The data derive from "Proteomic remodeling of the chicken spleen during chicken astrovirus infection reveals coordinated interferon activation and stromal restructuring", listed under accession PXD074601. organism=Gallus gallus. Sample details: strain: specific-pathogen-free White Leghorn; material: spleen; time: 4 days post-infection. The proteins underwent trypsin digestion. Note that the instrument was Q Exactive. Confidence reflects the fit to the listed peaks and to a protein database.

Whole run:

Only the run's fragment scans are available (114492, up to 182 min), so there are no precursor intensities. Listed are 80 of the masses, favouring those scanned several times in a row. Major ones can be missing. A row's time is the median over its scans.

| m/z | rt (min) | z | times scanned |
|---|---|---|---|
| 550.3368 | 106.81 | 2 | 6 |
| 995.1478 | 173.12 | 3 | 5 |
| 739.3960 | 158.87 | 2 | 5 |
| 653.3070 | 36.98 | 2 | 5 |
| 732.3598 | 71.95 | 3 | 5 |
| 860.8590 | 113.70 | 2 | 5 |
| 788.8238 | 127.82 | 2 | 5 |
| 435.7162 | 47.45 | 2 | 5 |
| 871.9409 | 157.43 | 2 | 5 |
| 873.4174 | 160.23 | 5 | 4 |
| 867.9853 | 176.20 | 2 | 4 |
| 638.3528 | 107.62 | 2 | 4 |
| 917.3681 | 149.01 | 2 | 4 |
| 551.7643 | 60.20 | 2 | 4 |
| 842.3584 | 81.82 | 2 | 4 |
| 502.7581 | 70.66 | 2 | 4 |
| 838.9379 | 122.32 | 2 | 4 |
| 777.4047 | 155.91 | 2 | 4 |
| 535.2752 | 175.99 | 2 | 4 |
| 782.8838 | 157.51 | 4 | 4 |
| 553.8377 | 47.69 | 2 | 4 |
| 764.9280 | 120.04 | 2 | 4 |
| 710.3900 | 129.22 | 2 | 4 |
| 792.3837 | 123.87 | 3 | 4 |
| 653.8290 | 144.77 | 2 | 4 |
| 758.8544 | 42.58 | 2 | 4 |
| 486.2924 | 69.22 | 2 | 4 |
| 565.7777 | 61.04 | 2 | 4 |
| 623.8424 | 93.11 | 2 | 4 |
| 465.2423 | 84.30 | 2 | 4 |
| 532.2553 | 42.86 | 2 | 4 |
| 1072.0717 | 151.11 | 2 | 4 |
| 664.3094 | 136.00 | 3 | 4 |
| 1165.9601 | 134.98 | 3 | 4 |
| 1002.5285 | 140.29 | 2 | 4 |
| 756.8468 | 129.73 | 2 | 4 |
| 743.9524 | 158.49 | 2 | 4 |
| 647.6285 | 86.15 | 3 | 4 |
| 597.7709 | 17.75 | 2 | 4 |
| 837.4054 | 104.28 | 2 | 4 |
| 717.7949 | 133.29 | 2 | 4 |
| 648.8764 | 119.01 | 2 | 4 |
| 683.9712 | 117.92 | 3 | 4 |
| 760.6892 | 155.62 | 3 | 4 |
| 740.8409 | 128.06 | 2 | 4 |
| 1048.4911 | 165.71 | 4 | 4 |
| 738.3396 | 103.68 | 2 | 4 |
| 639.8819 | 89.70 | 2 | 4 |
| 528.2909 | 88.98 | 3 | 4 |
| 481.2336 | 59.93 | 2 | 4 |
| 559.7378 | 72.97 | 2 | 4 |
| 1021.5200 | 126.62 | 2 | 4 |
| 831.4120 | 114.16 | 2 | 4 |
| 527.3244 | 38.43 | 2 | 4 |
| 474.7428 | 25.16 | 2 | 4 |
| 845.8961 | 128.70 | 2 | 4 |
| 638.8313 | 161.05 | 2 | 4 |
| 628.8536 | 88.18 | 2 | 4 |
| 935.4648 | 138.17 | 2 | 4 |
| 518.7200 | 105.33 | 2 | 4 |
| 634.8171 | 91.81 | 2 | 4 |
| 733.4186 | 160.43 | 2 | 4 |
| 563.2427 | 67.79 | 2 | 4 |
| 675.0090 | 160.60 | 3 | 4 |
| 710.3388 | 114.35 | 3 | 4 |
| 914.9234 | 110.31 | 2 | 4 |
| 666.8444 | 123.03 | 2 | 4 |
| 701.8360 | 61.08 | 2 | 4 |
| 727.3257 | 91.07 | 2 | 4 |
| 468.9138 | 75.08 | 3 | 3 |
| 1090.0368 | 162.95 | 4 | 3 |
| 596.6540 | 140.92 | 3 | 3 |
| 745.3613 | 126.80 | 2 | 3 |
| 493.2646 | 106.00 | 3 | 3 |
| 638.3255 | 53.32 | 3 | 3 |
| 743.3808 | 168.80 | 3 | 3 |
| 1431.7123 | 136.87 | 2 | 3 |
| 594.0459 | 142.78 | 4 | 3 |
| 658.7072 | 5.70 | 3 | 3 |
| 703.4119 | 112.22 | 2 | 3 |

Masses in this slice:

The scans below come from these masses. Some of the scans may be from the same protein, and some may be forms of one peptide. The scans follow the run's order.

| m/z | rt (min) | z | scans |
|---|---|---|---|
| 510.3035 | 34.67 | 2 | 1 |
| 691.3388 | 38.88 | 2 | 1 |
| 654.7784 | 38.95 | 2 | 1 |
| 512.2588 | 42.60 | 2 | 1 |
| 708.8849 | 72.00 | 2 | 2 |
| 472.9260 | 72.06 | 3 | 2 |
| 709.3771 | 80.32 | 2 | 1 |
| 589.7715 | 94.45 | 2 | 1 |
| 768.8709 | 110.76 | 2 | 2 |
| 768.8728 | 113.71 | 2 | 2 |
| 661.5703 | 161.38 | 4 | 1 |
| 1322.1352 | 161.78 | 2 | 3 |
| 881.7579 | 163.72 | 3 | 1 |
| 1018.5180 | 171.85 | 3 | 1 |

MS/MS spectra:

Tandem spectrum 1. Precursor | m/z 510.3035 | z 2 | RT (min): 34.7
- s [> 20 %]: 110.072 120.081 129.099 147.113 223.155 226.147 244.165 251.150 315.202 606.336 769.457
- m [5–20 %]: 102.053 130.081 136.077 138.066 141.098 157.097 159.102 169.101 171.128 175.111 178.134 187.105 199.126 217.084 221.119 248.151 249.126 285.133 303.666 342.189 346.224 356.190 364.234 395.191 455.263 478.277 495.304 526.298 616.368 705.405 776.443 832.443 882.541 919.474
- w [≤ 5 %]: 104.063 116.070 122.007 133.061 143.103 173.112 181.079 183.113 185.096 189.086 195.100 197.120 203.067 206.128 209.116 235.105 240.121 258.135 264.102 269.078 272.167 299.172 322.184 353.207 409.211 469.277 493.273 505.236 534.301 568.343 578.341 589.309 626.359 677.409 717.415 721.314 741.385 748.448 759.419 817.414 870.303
Peak annotations: y1 +K = 147.113, y2 +P = 244.165, y3 +A = 315.202, y7 = 769.457, y8 +L = 882.541, b2 +HL = 251.150, b3 +L = 364.234, b4 +N = 478.277, b5 +Q = 606.336, b6 +V = 705.405, b6(2+) = 353.207, b7 +A = 776.443, y4-NH3(2+) = 199.126, b3-H2O = 346.224, b5-NH3 = 589.309, b7-NH3 = 759.419, a2 = 223.155, a5 = 578.341, a6 = 677.409, a7 = 748.448, int. QVA = 299.172, int. LNQ = 356.190, int. LNQV = 455.263, int. LLNQ = 469.277, imm H = 110.072
Interpretation: HLLNQVAPK (near certain)
Protein: Lymphocyte cytosolic protein 1 (LCP1, A0A8V0XLM7)

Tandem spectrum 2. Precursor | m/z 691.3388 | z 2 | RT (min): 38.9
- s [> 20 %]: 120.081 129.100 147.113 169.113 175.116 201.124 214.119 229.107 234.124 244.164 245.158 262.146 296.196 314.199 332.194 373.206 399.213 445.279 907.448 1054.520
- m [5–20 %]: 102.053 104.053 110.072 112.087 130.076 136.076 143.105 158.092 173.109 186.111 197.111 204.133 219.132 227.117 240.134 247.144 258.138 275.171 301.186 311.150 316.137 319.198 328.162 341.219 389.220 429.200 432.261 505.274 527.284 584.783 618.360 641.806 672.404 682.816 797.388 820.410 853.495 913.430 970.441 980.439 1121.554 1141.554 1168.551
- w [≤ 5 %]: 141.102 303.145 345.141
Peak annotations: y1 +R = 175.116, y2 +S = 262.146, y4 +KD = 505.274, y5 +I = 618.360, y7 +SD = 820.410, y8 +S = 907.448, y9 +F = 1054.520, y10 +N = 1168.551, y10(2+) = 584.783, y11(2+) +N = 641.806, b2 +VN = 214.119, b3 +N = 328.162, y1-NH3 = 158.092, p-NH3(2+) = 682.816, imm R-NH3 = 112.087, imm F = 120.081
Interpretation: VNNFSSDIKDSR (near certain)
Protein: Lymphocyte cytosolic protein 1 (LCP1, A0A8V0XLM7)

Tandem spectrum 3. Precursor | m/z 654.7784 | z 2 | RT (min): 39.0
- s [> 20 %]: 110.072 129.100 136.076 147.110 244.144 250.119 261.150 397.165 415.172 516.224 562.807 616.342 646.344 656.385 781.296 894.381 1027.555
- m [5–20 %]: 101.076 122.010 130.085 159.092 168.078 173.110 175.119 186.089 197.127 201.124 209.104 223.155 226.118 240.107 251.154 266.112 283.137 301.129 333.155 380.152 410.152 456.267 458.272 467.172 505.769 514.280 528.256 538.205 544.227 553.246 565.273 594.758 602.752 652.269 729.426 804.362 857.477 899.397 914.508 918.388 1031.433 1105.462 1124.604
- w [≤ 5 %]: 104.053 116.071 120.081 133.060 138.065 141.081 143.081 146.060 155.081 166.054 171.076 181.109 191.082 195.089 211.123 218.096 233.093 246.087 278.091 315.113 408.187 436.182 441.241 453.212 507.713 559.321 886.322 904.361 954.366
Peak annotations: y3 +C[+45.9877]NK = 410.152, y4 +G = 467.172, y5 +A = 538.205, y7 +EN = 781.296, y8 +L = 894.381, y9 +H = 1031.433, y9(2+) = 516.224, b3 +NYH = 415.172, b4 +L = 528.256, b8 = 899.397, y1-NH3 = 130.085, y9-NH3(2+) = 507.713, b3-H2O = 397.165, a2 = 250.119, imm H = 110.072, imm Y = 136.076
Interpretation: NYHLENAGC[+45.9877]NK (near certain)
Protein: Lymphocyte cytosolic protein 1 (LCP1, A0A8V0XLM7)

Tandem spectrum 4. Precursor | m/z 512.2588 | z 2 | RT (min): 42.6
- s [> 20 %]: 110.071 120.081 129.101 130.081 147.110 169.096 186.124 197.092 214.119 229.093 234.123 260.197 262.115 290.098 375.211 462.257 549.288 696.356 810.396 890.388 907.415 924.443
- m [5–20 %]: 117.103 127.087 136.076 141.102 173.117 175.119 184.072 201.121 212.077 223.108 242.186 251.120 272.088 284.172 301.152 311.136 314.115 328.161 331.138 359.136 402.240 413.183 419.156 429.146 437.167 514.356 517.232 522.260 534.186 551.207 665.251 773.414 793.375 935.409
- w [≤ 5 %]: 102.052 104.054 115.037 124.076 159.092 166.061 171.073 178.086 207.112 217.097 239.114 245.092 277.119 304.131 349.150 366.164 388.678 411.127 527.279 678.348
Against scan 2, the neutral mass is about 358.16 Da lighter. Recurring here: scan 2's b2 and b3. Moved by the same mass: scan 2's y4 to 147.110 (y1 here), y5 to 260.197 (y2 here), y7 to 462.257 (y4 here), y8 to 549.288 (y5 here), y9 to 696.356 (y6 here).
Peak annotations: y1 +K = 147.110, y2 +I = 260.197, y4 +SD = 462.257, y5 +S = 549.288, y6 +F = 696.356, y7 +N = 810.396, y8 +N = 924.443, b2 +VN = 214.119, b3 +N = 328.161, y1-H2O = 129.101, y2-H2O = 242.186, y6-H2O = 678.348, y7-NH3 = 793.375, y8-NH3 = 907.415, b2-NH3 = 197.092, b3-NH3 = 311.136, a2 = 186.124, int. NN = 229.093, int. SSD-H2O = 272.088, int. SSD = 290.098, int. NFS-H2O = 331.138, int. NFS = 349.150, int. FSSD = 437.167, imm F = 120.081
Interpretation: VNNFSSDIK (near certain)
Protein: Lymphocyte cytosolic protein 1 (LCP1, A0A8V0XLM7)

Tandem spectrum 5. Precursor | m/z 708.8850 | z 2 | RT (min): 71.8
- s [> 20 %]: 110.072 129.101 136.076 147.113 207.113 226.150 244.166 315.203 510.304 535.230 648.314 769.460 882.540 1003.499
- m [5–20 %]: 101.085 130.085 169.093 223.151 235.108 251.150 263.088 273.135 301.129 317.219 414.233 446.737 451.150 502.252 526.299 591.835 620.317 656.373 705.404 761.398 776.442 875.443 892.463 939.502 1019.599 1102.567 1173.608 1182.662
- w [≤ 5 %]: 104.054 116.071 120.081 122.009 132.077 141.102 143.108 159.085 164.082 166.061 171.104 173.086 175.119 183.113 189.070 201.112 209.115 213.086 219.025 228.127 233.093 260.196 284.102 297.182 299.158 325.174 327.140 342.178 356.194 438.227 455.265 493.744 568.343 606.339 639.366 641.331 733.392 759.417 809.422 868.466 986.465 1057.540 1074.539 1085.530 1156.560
Against scan 1, this peptide measures about 397.16 Da heavier. Shared peaks include that scan's y1, y2, y3, y7 and y8. Moved by the same mass: scan 1's b2 to 648.314 (b5 here), b3 to 761.398 (b6 here), b4 to 875.443 (b7 here), b5 to 1003.499 (b8 here), b6 to 1102.567 (b9 here).
Peak annotations: y1 +K = 147.113, y2 +P = 244.166, y3 +A = 315.203, y6 +NQV = 656.373, y7 +L = 769.460, y8 +L = 882.540, y9 +H = 1019.599, y9(2+) = 510.304, y10 +Y = 1182.662, y10(2+) = 591.835, b2 +AY = 235.108, b4 +YH = 535.230, b5 +L = 648.314, b6 +L = 761.398, b7 +N = 875.443, b7(2+) = 438.227, b8 +Q = 1003.499, b8(2+) = 502.252, b9 +V = 1102.567, b10 +A = 1173.608, y1-H2O = 129.101, y1-NH3 = 130.085, b8-NH3 = 986.465, b8-NH3(2+) = 493.744, a2 = 207.113, a5 = 620.317, int. HL = 251.150, int. YH-CO = 273.135, int. YH = 301.129, int. NQV = 342.178, int. LNQ = 356.194, int. LNQV = 455.265, imm H = 110.072, imm Y = 136.076
Interpretation: AYYHLLNQVAPK (near certain)
Protein: Lymphocyte cytosolic protein 1 (LCP1, A0A8V0XLM7)

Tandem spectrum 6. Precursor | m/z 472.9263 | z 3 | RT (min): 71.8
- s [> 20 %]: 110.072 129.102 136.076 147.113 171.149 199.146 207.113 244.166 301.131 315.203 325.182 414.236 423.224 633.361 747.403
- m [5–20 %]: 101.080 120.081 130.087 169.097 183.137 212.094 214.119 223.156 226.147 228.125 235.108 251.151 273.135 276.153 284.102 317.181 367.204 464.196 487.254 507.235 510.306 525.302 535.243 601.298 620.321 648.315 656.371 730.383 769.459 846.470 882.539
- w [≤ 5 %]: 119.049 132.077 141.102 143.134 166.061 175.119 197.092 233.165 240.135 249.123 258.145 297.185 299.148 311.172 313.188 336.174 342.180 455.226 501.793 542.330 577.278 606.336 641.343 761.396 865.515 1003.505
The same neutral mass as scan 5, at another charge and at about the same time. Shared peaks include scan 5's b8, y1, y2, y3, y6, y7, y8 and y9(2+).
Peak annotations: y1 +K = 147.113, y2 +P = 244.166, y3 +A = 315.203, y5 +QV = 542.330, y6 +N = 656.371, y7 +L = 769.459, y8 +L = 882.539, y9(2+) +H = 510.306, b2 +AY = 235.108, b5 +YHL = 648.315, b6 +L = 761.396, b8 +NQ = 1003.505, y1-H2O = 129.102, y1-NH3 = 130.087, y5-NH3 = 525.302, y8-NH3 = 865.515, y9-NH3(2+) = 501.793, a2 = 207.113, a5 = 620.321, int. NQV = 342.180, int. YYH = 464.196, int. YYHL = 577.278, imm H = 110.072, imm Y = 136.076
Interpretation: AYYHLLNQVAPK (near certain)
Protein: Lymphocyte cytosolic protein 1 (LCP1, A0A8V0XLM7)
Probable second peptide in the scan: VVNPLFEK/2 at m/z 473.27, with b2 = 199.146, y2 = 276.153, b3 = 313.188, y3 = 423.224, y5 = 633.361, y6 = 747.403, y7 = 846.470

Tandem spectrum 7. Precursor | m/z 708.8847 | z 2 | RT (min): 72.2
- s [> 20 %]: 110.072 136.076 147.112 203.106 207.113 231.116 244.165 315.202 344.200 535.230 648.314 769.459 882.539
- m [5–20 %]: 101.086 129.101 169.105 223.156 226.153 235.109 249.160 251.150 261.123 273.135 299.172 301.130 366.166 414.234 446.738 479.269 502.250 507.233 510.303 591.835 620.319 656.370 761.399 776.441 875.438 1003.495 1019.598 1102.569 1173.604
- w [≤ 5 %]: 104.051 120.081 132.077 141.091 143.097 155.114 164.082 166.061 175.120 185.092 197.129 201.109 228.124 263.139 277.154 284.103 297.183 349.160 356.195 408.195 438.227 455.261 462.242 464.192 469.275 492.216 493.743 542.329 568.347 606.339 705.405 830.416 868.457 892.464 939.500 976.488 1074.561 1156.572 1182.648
The same precursor as scan 5. Recurring here: that scan's y3, y6, y7, y8, y9, y9(2+), y10 and y10(2+).
Peak annotations: y1 +K = 147.112, y2 +P = 244.165, y3 +A = 315.202, y5 +QV = 542.329, y6 +N = 656.370, y7 +L = 769.459, y8 +L = 882.539, y9 +H = 1019.598, y9(2+) = 510.303, y10 +Y = 1182.648, y10(2+) = 591.835, b2 +AY = 235.109, b4 +YH = 535.230, b5 +L = 648.314, b6 +L = 761.399, b7 +N = 875.438, b7(2+) = 438.227, b8 +Q = 1003.495, b8(2+) = 502.250, b9 +V = 1102.569, b10 +A = 1173.604, y1-H2O = 129.101, y2-H2O = 226.153, b8-NH3(2+) = 493.743, b10-NH3 = 1156.572, a2 = 207.113, a4 = 507.233, a5 = 620.319, int. HL-CO = 223.156, int. HL = 251.150, int. YH-CO = 273.135, int. QVA = 299.172, int. YH = 301.130, int. LNQ = 356.195, int. LNQV = 455.261, int. YYH = 464.192, int. LLNQ = 469.275, imm H = 110.072, imm Y = 136.076
Interpretation: AYYHLLNQVAPK (near certain)
Protein: Lymphocyte cytosolic protein 1 (LCP1, A0A8V0XLM7)

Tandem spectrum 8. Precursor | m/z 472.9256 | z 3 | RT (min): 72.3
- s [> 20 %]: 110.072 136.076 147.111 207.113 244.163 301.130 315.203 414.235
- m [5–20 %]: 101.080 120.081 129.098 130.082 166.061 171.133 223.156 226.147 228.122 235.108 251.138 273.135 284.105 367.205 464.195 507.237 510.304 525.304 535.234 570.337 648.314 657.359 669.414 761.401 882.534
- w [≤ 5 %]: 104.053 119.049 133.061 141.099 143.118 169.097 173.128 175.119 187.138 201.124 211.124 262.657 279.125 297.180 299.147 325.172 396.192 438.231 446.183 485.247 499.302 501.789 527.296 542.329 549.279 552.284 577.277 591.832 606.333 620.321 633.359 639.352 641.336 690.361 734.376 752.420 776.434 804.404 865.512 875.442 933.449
Same neutral mass as scan 7, in a different charge state and at about the same time. Recurring here: that scan's b7(2+), y1, y2, y3, y5, y8, y9(2+) and y10(2+).
Peak annotations: y1 +K = 147.111, y2 +P = 244.163, y3 +A = 315.203, y5 +QV = 542.329, y8 +LLN = 882.534, y9(2+) +H = 510.304, y10(2+) +Y = 591.832, b2 +AY = 235.108, b4 +YH = 535.234, b5 +L = 648.314, b6 +L = 761.401, b7 +N = 875.442, b7(2+) = 438.231, y5-NH3 = 525.304, y6-NH3 = 639.352, y7-NH3 = 752.420, y8-NH3 = 865.512, y9-NH3(2+) = 501.789, a2 = 207.113, a4 = 507.237, a5 = 620.321, int. AP = 169.097, int. YH-CO = 273.135, int. YH = 301.130, int. YYH = 464.195, int. YHLL = 527.296, int. YYHL = 577.277, imm H = 110.072, imm Y = 136.076
Interpretation: AYYHLLNQVAPK (near certain)
Protein: Lymphocyte cytosolic protein 1 (LCP1, A0A8V0XLM7)

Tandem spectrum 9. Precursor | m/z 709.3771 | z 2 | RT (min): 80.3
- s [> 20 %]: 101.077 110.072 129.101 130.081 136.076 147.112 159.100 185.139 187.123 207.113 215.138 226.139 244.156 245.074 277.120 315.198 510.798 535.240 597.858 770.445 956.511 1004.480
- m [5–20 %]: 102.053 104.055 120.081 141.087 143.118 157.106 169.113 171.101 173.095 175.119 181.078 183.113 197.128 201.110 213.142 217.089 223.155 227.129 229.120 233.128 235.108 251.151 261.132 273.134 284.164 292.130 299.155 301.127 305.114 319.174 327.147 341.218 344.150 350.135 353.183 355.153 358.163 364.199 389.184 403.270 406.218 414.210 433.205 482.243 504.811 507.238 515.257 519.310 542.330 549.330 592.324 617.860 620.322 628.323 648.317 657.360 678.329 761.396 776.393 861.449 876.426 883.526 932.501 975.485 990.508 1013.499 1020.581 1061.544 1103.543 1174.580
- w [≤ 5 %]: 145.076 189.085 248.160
Relative to scan 6, this peptide measures about 0.98 Da heavier. Recurring here: scan 6's b2, b5, b6, y1, y3 and y5. Moved by the same mass, divided by the ion's charge: scan 6's b8 to 1004.480, y6 to 657.360, y7 to 770.445, y8 to 883.526, y9(2+) to 510.798.
Peak annotations: y1 +K = 147.112, y3 +AP = 315.198, y5 +QV = 542.330, y6 +N[+0.9840] = 657.360, y7 +L = 770.445, y8 +L = 883.526, y9 +H = 1020.581, y9(2+) = 510.798, y10(2+) +Y = 592.324, b2 +AY = 235.108, b4 +YH = 535.240, b5 +L = 648.317, b6 +L = 761.396, b7 +N[+0.9840] = 876.426, b8 +Q = 1004.480, b9 +V = 1103.543, b10 +A = 1174.580, y1-H2O = 129.101, a2 = 207.113, a4 = 507.238, a5 = 620.322, imm H = 110.072, imm Y = 136.076
Interpretation: AYYHLLN[+0.9840]QVAPK (near certain)
Protein: Lymphocyte cytosolic protein 1 (LCP1, A0A8V0XLM7)

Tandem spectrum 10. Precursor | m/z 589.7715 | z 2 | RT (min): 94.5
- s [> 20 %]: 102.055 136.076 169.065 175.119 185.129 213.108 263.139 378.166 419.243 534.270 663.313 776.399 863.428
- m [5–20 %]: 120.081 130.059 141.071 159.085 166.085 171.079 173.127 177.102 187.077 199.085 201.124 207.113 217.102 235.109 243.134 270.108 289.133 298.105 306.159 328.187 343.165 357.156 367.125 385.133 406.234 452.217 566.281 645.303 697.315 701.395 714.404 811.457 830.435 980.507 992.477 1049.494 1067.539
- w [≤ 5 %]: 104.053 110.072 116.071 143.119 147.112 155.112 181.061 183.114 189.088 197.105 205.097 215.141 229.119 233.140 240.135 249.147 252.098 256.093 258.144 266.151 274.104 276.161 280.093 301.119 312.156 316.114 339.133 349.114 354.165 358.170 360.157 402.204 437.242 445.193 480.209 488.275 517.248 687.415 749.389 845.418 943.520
Peak annotations: y1 +R = 175.119, y2 +M = 306.159, y3 +L = 419.243, y4 +D = 534.270, y5 +E = 663.313, y6 +L = 776.399, y7 +S = 863.428, y8 +E = 992.477, y9 +G = 1049.494, b3 +EGE = 316.114, y2-NH3 = 289.133, y4-NH3 = 517.248, y5-H2O = 645.303, y7-H2O = 845.418, b3-H2O = 298.105, b4-H2O = 385.133, a1 = 102.055, int. GES-H2O = 256.093, int. GES = 274.104, int. DLM = 360.157, int. SLED = 445.193, imm M = 104.053
Interpretation: EGESLEDLMR (near certain)
Protein: Lymphocyte cytosolic protein 1 (LCP1, A0A8V0XLM7)

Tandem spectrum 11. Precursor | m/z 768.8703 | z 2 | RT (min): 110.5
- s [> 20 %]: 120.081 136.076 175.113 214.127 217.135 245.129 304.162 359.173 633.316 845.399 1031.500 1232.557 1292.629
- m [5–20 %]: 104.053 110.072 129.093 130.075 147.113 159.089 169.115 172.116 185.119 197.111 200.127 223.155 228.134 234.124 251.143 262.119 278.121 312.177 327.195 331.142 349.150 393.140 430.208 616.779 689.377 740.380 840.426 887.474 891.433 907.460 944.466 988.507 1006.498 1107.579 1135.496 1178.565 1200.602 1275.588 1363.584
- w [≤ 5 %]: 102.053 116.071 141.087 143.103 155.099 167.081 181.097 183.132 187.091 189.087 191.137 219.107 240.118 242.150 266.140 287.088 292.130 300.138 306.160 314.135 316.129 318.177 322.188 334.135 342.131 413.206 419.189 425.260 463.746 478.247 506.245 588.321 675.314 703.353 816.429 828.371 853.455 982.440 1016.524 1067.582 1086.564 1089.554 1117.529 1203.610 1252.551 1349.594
Peak annotations: y2 +ER = 304.162, y3 +D = 419.189, y5 +TI = 633.316, y7 +PD = 845.399, y8 +V = 944.466, y9 +S = 1031.500, y10 +F = 1178.565, y11 +N = 1292.629, y12(2+) +I = 703.353, b2 +MI = 245.129, b3 +N = 359.173, b4 +F = 506.245, y7-NH3 = 828.371, y11-NH3 = 1275.588, b6-NH3 = 675.314, a2 = 217.135, a4 = 478.247, int. IN = 228.134, int. NF-CO = 234.124, int. NF = 262.119, int. PDT = 314.135, int. NFS-H2O = 331.142, int. NFS = 349.150, int. VPDT = 413.206, imm M = 104.053, imm F = 120.081
Interpretation: MINFSVPDTIDER (near certain)
Protein: Lymphocyte cytosolic protein 1 (LCP1, A0A8V0XLM7)

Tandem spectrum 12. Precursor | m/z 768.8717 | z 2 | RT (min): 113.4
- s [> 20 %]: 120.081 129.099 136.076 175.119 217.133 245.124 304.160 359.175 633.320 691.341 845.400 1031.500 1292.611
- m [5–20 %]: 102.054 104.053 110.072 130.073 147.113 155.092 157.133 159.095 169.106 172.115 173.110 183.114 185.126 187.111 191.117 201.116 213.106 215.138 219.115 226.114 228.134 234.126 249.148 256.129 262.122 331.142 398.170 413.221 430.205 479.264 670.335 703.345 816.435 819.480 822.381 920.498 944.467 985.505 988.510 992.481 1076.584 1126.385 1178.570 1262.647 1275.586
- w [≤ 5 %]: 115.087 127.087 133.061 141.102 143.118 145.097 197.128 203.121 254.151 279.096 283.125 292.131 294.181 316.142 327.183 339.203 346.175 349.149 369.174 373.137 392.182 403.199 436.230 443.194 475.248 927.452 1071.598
The same precursor as scan 11, but 3 min later. Shared peaks include that scan's y2, y5, y7, y8, y9, y10, y11 and y12(2+).
Peak annotations: y1 +R = 175.119, y2 +E = 304.160, y5 +TID = 633.320, y7 +PD = 845.400, y8 +V = 944.467, y9 +S = 1031.500, y10 +F = 1178.570, y11 +N = 1292.611, y12(2+) +I = 703.345, b3 +MIN = 359.175, y11-NH3 = 1275.586, int. VP = 197.128, int. TI = 215.138, int. IN = 228.134, int. NFS-H2O = 331.142, int. NFS = 349.149, imm E = 102.054, imm M = 104.053, imm F = 120.081
Interpretation: MINFSVPDTIDER (near certain)
Protein: Lymphocyte cytosolic protein 1 (LCP1, A0A8V0XLM7)

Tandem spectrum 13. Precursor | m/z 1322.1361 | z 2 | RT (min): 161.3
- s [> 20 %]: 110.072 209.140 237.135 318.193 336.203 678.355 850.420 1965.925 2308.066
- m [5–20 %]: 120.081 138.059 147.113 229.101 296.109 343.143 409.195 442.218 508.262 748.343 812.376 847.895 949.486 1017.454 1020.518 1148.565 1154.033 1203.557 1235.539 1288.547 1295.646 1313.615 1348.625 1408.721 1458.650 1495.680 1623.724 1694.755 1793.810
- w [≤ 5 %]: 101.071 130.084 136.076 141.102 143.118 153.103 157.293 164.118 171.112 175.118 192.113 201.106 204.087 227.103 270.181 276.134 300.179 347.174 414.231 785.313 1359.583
Peak annotations: y1 +K = 147.113, y2 +C[+45.9877] = 296.109, y3 +L = 409.195, y4 +V = 508.262, y6 +GI = 678.355, y8 +GD = 850.420, y9 +V = 949.486, y10 +A = 1020.518, y11 +Q = 1148.565, y12 +F = 1295.646, y13 +L = 1408.721, y21 = 2308.066, b2 +HV = 237.135, b3 +V = 336.203, b11 = 1235.539, b12 +L = 1348.625, b13 +F = 1495.680, b13(2+) = 748.343, b14 +Q = 1623.724, b14(2+) = 812.376, b15(2+) +A = 847.895, b18 +VGD = 1965.925, y1-NH3 = 130.084, b3-H2O = 318.193, a2 = 209.140, p-NH3(2+) = 1313.615, int. AV-CO = 143.118, int. AV = 171.112, int. PM-CO = 201.106, int. PE = 227.103, int. PM = 229.101, int. GIV = 270.181, int. FQ = 276.134, int. PMN = 343.143, int. FQA = 347.174, imm Q = 101.071, imm H = 110.072, imm F = 120.081
Interpretation: HVVPMNPETDDLFQAVGDGIVLC[+45.9877]K (near certain)
Protein: Lymphocyte cytosolic protein 1 (LCP1, A0A8V0XLM7)

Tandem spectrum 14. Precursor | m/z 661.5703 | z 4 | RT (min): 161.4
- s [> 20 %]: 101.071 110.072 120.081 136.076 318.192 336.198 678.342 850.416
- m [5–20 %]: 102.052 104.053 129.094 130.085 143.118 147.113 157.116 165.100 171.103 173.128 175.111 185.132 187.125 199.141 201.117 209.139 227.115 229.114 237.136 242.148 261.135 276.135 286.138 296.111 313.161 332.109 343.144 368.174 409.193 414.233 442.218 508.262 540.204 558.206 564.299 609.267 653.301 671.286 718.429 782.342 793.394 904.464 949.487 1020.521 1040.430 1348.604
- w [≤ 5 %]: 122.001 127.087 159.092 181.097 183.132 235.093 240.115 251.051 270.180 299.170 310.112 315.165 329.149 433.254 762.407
The same neutral mass as scan 13, in a different charge state and at about the same time. Recurring here: that scan's b12, y1, y2, y3, y4, y8, y9 and y10.
Peak annotations: y1 +K = 147.113, y2 +C[+45.9877] = 296.111, y3 +L = 409.193, y4 +V = 508.262, y7 +DGI = 793.394, y8 +G = 850.416, y9 +V = 949.487, y10 +A = 1020.521, b2 +HV = 237.136, b3 +V = 336.198, b4 +P = 433.254, b5 +M = 564.299, b6 +N = 678.342, b12 = 1348.604, y1-NH3 = 130.085, b3-H2O = 318.192, b11-H2O(2+) = 609.267, a2 = 209.139, int. GIV = 270.180, int. FQ = 276.135, int. DGI = 286.138, int. QAV = 299.170, int. TDD = 332.109, int. PMN = 343.144, int. PETDD = 558.206, int. PETDDL = 671.286, imm Q = 101.071, imm M = 104.053, imm H = 110.072, imm F = 120.081
Interpretation: HVVPMNPETDDLFQAVGDGIVLC[+45.9877]K (near certain)
Protein: Lymphocyte cytosolic protein 1 (LCP1, A0A8V0XLM7)

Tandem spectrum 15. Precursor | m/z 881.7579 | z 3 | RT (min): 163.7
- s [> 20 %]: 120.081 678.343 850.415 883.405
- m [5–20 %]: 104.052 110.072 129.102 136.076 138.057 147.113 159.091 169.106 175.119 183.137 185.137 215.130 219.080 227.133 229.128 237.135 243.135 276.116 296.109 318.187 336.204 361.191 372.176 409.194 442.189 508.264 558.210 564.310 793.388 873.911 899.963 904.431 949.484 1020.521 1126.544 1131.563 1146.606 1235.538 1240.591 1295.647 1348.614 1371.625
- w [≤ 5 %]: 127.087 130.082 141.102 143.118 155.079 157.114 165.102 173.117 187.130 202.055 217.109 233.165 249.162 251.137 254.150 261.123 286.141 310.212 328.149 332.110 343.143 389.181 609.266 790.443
The same neutral mass as scan 14, at another charge, but 2 min later. Shared peaks include that scan's y1, y2, y3, y4, y7, y8, y9 and y10.
Peak annotations: y1 +K = 147.113, y2 +C[+45.9877] = 296.109, y3 +L = 409.194, y4 +V = 508.264, y7 +DGI = 793.388, y8 +G = 850.415, y9 +V = 949.484, y10 +A = 1020.521, y12 +FQ = 1295.647, b2 +HV = 237.135, b3 +V = 336.204, b6 +PMN = 678.343, b8 +PE = 904.431, b11 +TDD = 1235.538, b12 +L = 1348.614, y1-H2O = 129.102, y11-NH3 = 1131.563, b3-H2O = 318.187, b11-H2O(2+) = 609.266, int. DGI = 286.141, int. PET = 328.149, int. TDD = 332.110, int. PMN = 343.143, imm M = 104.052, imm H = 110.072, imm F = 120.081
Interpretation: HVVPMNPETDDLFQAVGDGIVLC[+45.9877]K (near certain)
Protein: Lymphocyte cytosolic protein 1 (LCP1, A0A8V0XLM7)

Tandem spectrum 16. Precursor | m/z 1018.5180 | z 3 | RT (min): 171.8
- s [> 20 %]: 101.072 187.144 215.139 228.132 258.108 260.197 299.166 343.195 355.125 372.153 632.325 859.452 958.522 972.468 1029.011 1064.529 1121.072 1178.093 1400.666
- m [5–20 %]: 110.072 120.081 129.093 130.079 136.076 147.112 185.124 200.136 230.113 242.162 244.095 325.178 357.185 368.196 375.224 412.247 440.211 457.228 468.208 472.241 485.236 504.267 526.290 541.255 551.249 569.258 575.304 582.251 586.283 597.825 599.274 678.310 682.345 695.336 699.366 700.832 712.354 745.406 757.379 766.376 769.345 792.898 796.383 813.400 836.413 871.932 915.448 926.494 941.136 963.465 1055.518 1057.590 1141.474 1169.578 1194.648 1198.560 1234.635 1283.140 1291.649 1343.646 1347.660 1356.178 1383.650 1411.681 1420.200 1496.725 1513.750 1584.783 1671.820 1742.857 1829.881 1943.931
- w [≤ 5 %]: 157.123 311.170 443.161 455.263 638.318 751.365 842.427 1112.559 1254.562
Peak annotations: y1 +K = 147.112, y2 +L = 260.197, y3 +D = 375.224, y4 +E = 504.267, y5 +A = 575.304, y6 +G = 632.325, y7 +I = 745.406, y8 +N = 859.452, y9 +V = 958.522, y10 +V = 1057.590, y11 +H = 1194.648, y11(2+) = 597.825, y12 +C[+45.9877] = 1343.646, y13 +G = 1400.666, y13(2+) = 700.832, y14 +I = 1513.750, y14(2+) = 757.379, y15 +A = 1584.783, y15(2+) = 792.898, y16 +S = 1671.820, y16(2+) = 836.413, y17 +A = 1742.857, y17(2+) = 871.932, y18 +S = 1829.881, y18(2+) = 915.448, y19 +N = 1943.931, y19(2+) = 972.468, y20(2+) +L = 1029.011, y21(2+) +A = 1064.529, y22(2+) +L = 1121.072, y23(2+) +N = 1178.093, y24(2+) +L = 1234.635, y25(2+) +N = 1291.649, y26(2+) +E = 1356.178, y27(2+) +Q = 1420.200, b2 +TI = 215.139, b3 +Q = 343.195, b4 +E = 472.241, b5 +N = 586.283, b6 +L = 699.366, b8 +NL = 926.494, y8-NH3 = 842.427, y13-NH3 = 1383.650, y14-NH3 = 1496.725, y19-H2O(2+) = 963.465, y21-H2O(2+) = 1055.518, y22-NH3(2+) = 1112.559, y23-NH3(2+) = 1169.578, y25-NH3(2+) = 1283.140, y26-NH3(2+) = 1347.660, y27-NH3(2+) = 1411.681, b5-NH3 = 569.258, b6-NH3 = 682.345, b7-NH3 = 796.383, a2 = 187.144, int. NL = 228.132, int. ASA = 230.113, int. EN = 244.095, int. QE = 258.108, int. QEN = 372.153, int. NLNL = 455.263, int. IQEN = 485.236, imm Q = 101.072, imm H = 110.072
Interpretation: TIQENLNLALNSASAIGC[+45.9877]HVVNIGAEDLK (near certain)
Protein: Lymphocyte cytosolic protein 1 (LCP1, A0A8V0XLM7)

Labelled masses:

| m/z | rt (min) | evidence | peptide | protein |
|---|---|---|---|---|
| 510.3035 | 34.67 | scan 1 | HLLNQVAPK | LCP1 |
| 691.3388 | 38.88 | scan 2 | VNNFSSDIKDSR | LCP1 |
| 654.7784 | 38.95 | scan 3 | NYHLENAGC[+45.9877]NK | LCP1 |
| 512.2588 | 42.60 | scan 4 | VNNFSSDIK | LCP1 |
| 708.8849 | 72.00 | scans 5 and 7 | AYYHLLNQVAPK | LCP1 |
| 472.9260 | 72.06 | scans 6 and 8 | AYYHLLNQVAPK | LCP1 |
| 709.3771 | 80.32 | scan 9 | AYYHLLN[+0.9840]QVAPK | LCP1 |
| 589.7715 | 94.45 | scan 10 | EGESLEDLMR | LCP1 |
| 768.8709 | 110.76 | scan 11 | MINFSVPDTIDER | LCP1 |
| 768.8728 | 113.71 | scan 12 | MINFSVPDTIDER | LCP1 |
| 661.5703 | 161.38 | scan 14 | HVVPMNPETDDLFQAVGDGIVLC[+45.9877]K | LCP1 |
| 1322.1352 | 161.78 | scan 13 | HVVPMNPETDDLFQAVGDGIVLC[+45.9877]K | LCP1 |
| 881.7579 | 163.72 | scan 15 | HVVPMNPETDDLFQAVGDGIVLC[+45.9877]K | LCP1 |
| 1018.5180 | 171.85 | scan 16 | TIQENLNLALNSASAIGC[+45.9877]HVVNIGAEDLK | LCP1 |

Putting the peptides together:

- Scans 1, 2, 3, 4, 5, 6, 7, 8, 9, 10, 11, 12, 13, 14, 15 and 16: 9 peptides of Lymphocyte cytosolic protein 1 (LCP1, A0A8V0XLM7). These scans cover residues 178-214, 225-253, 290-299 and 311-345 of its 663 residues.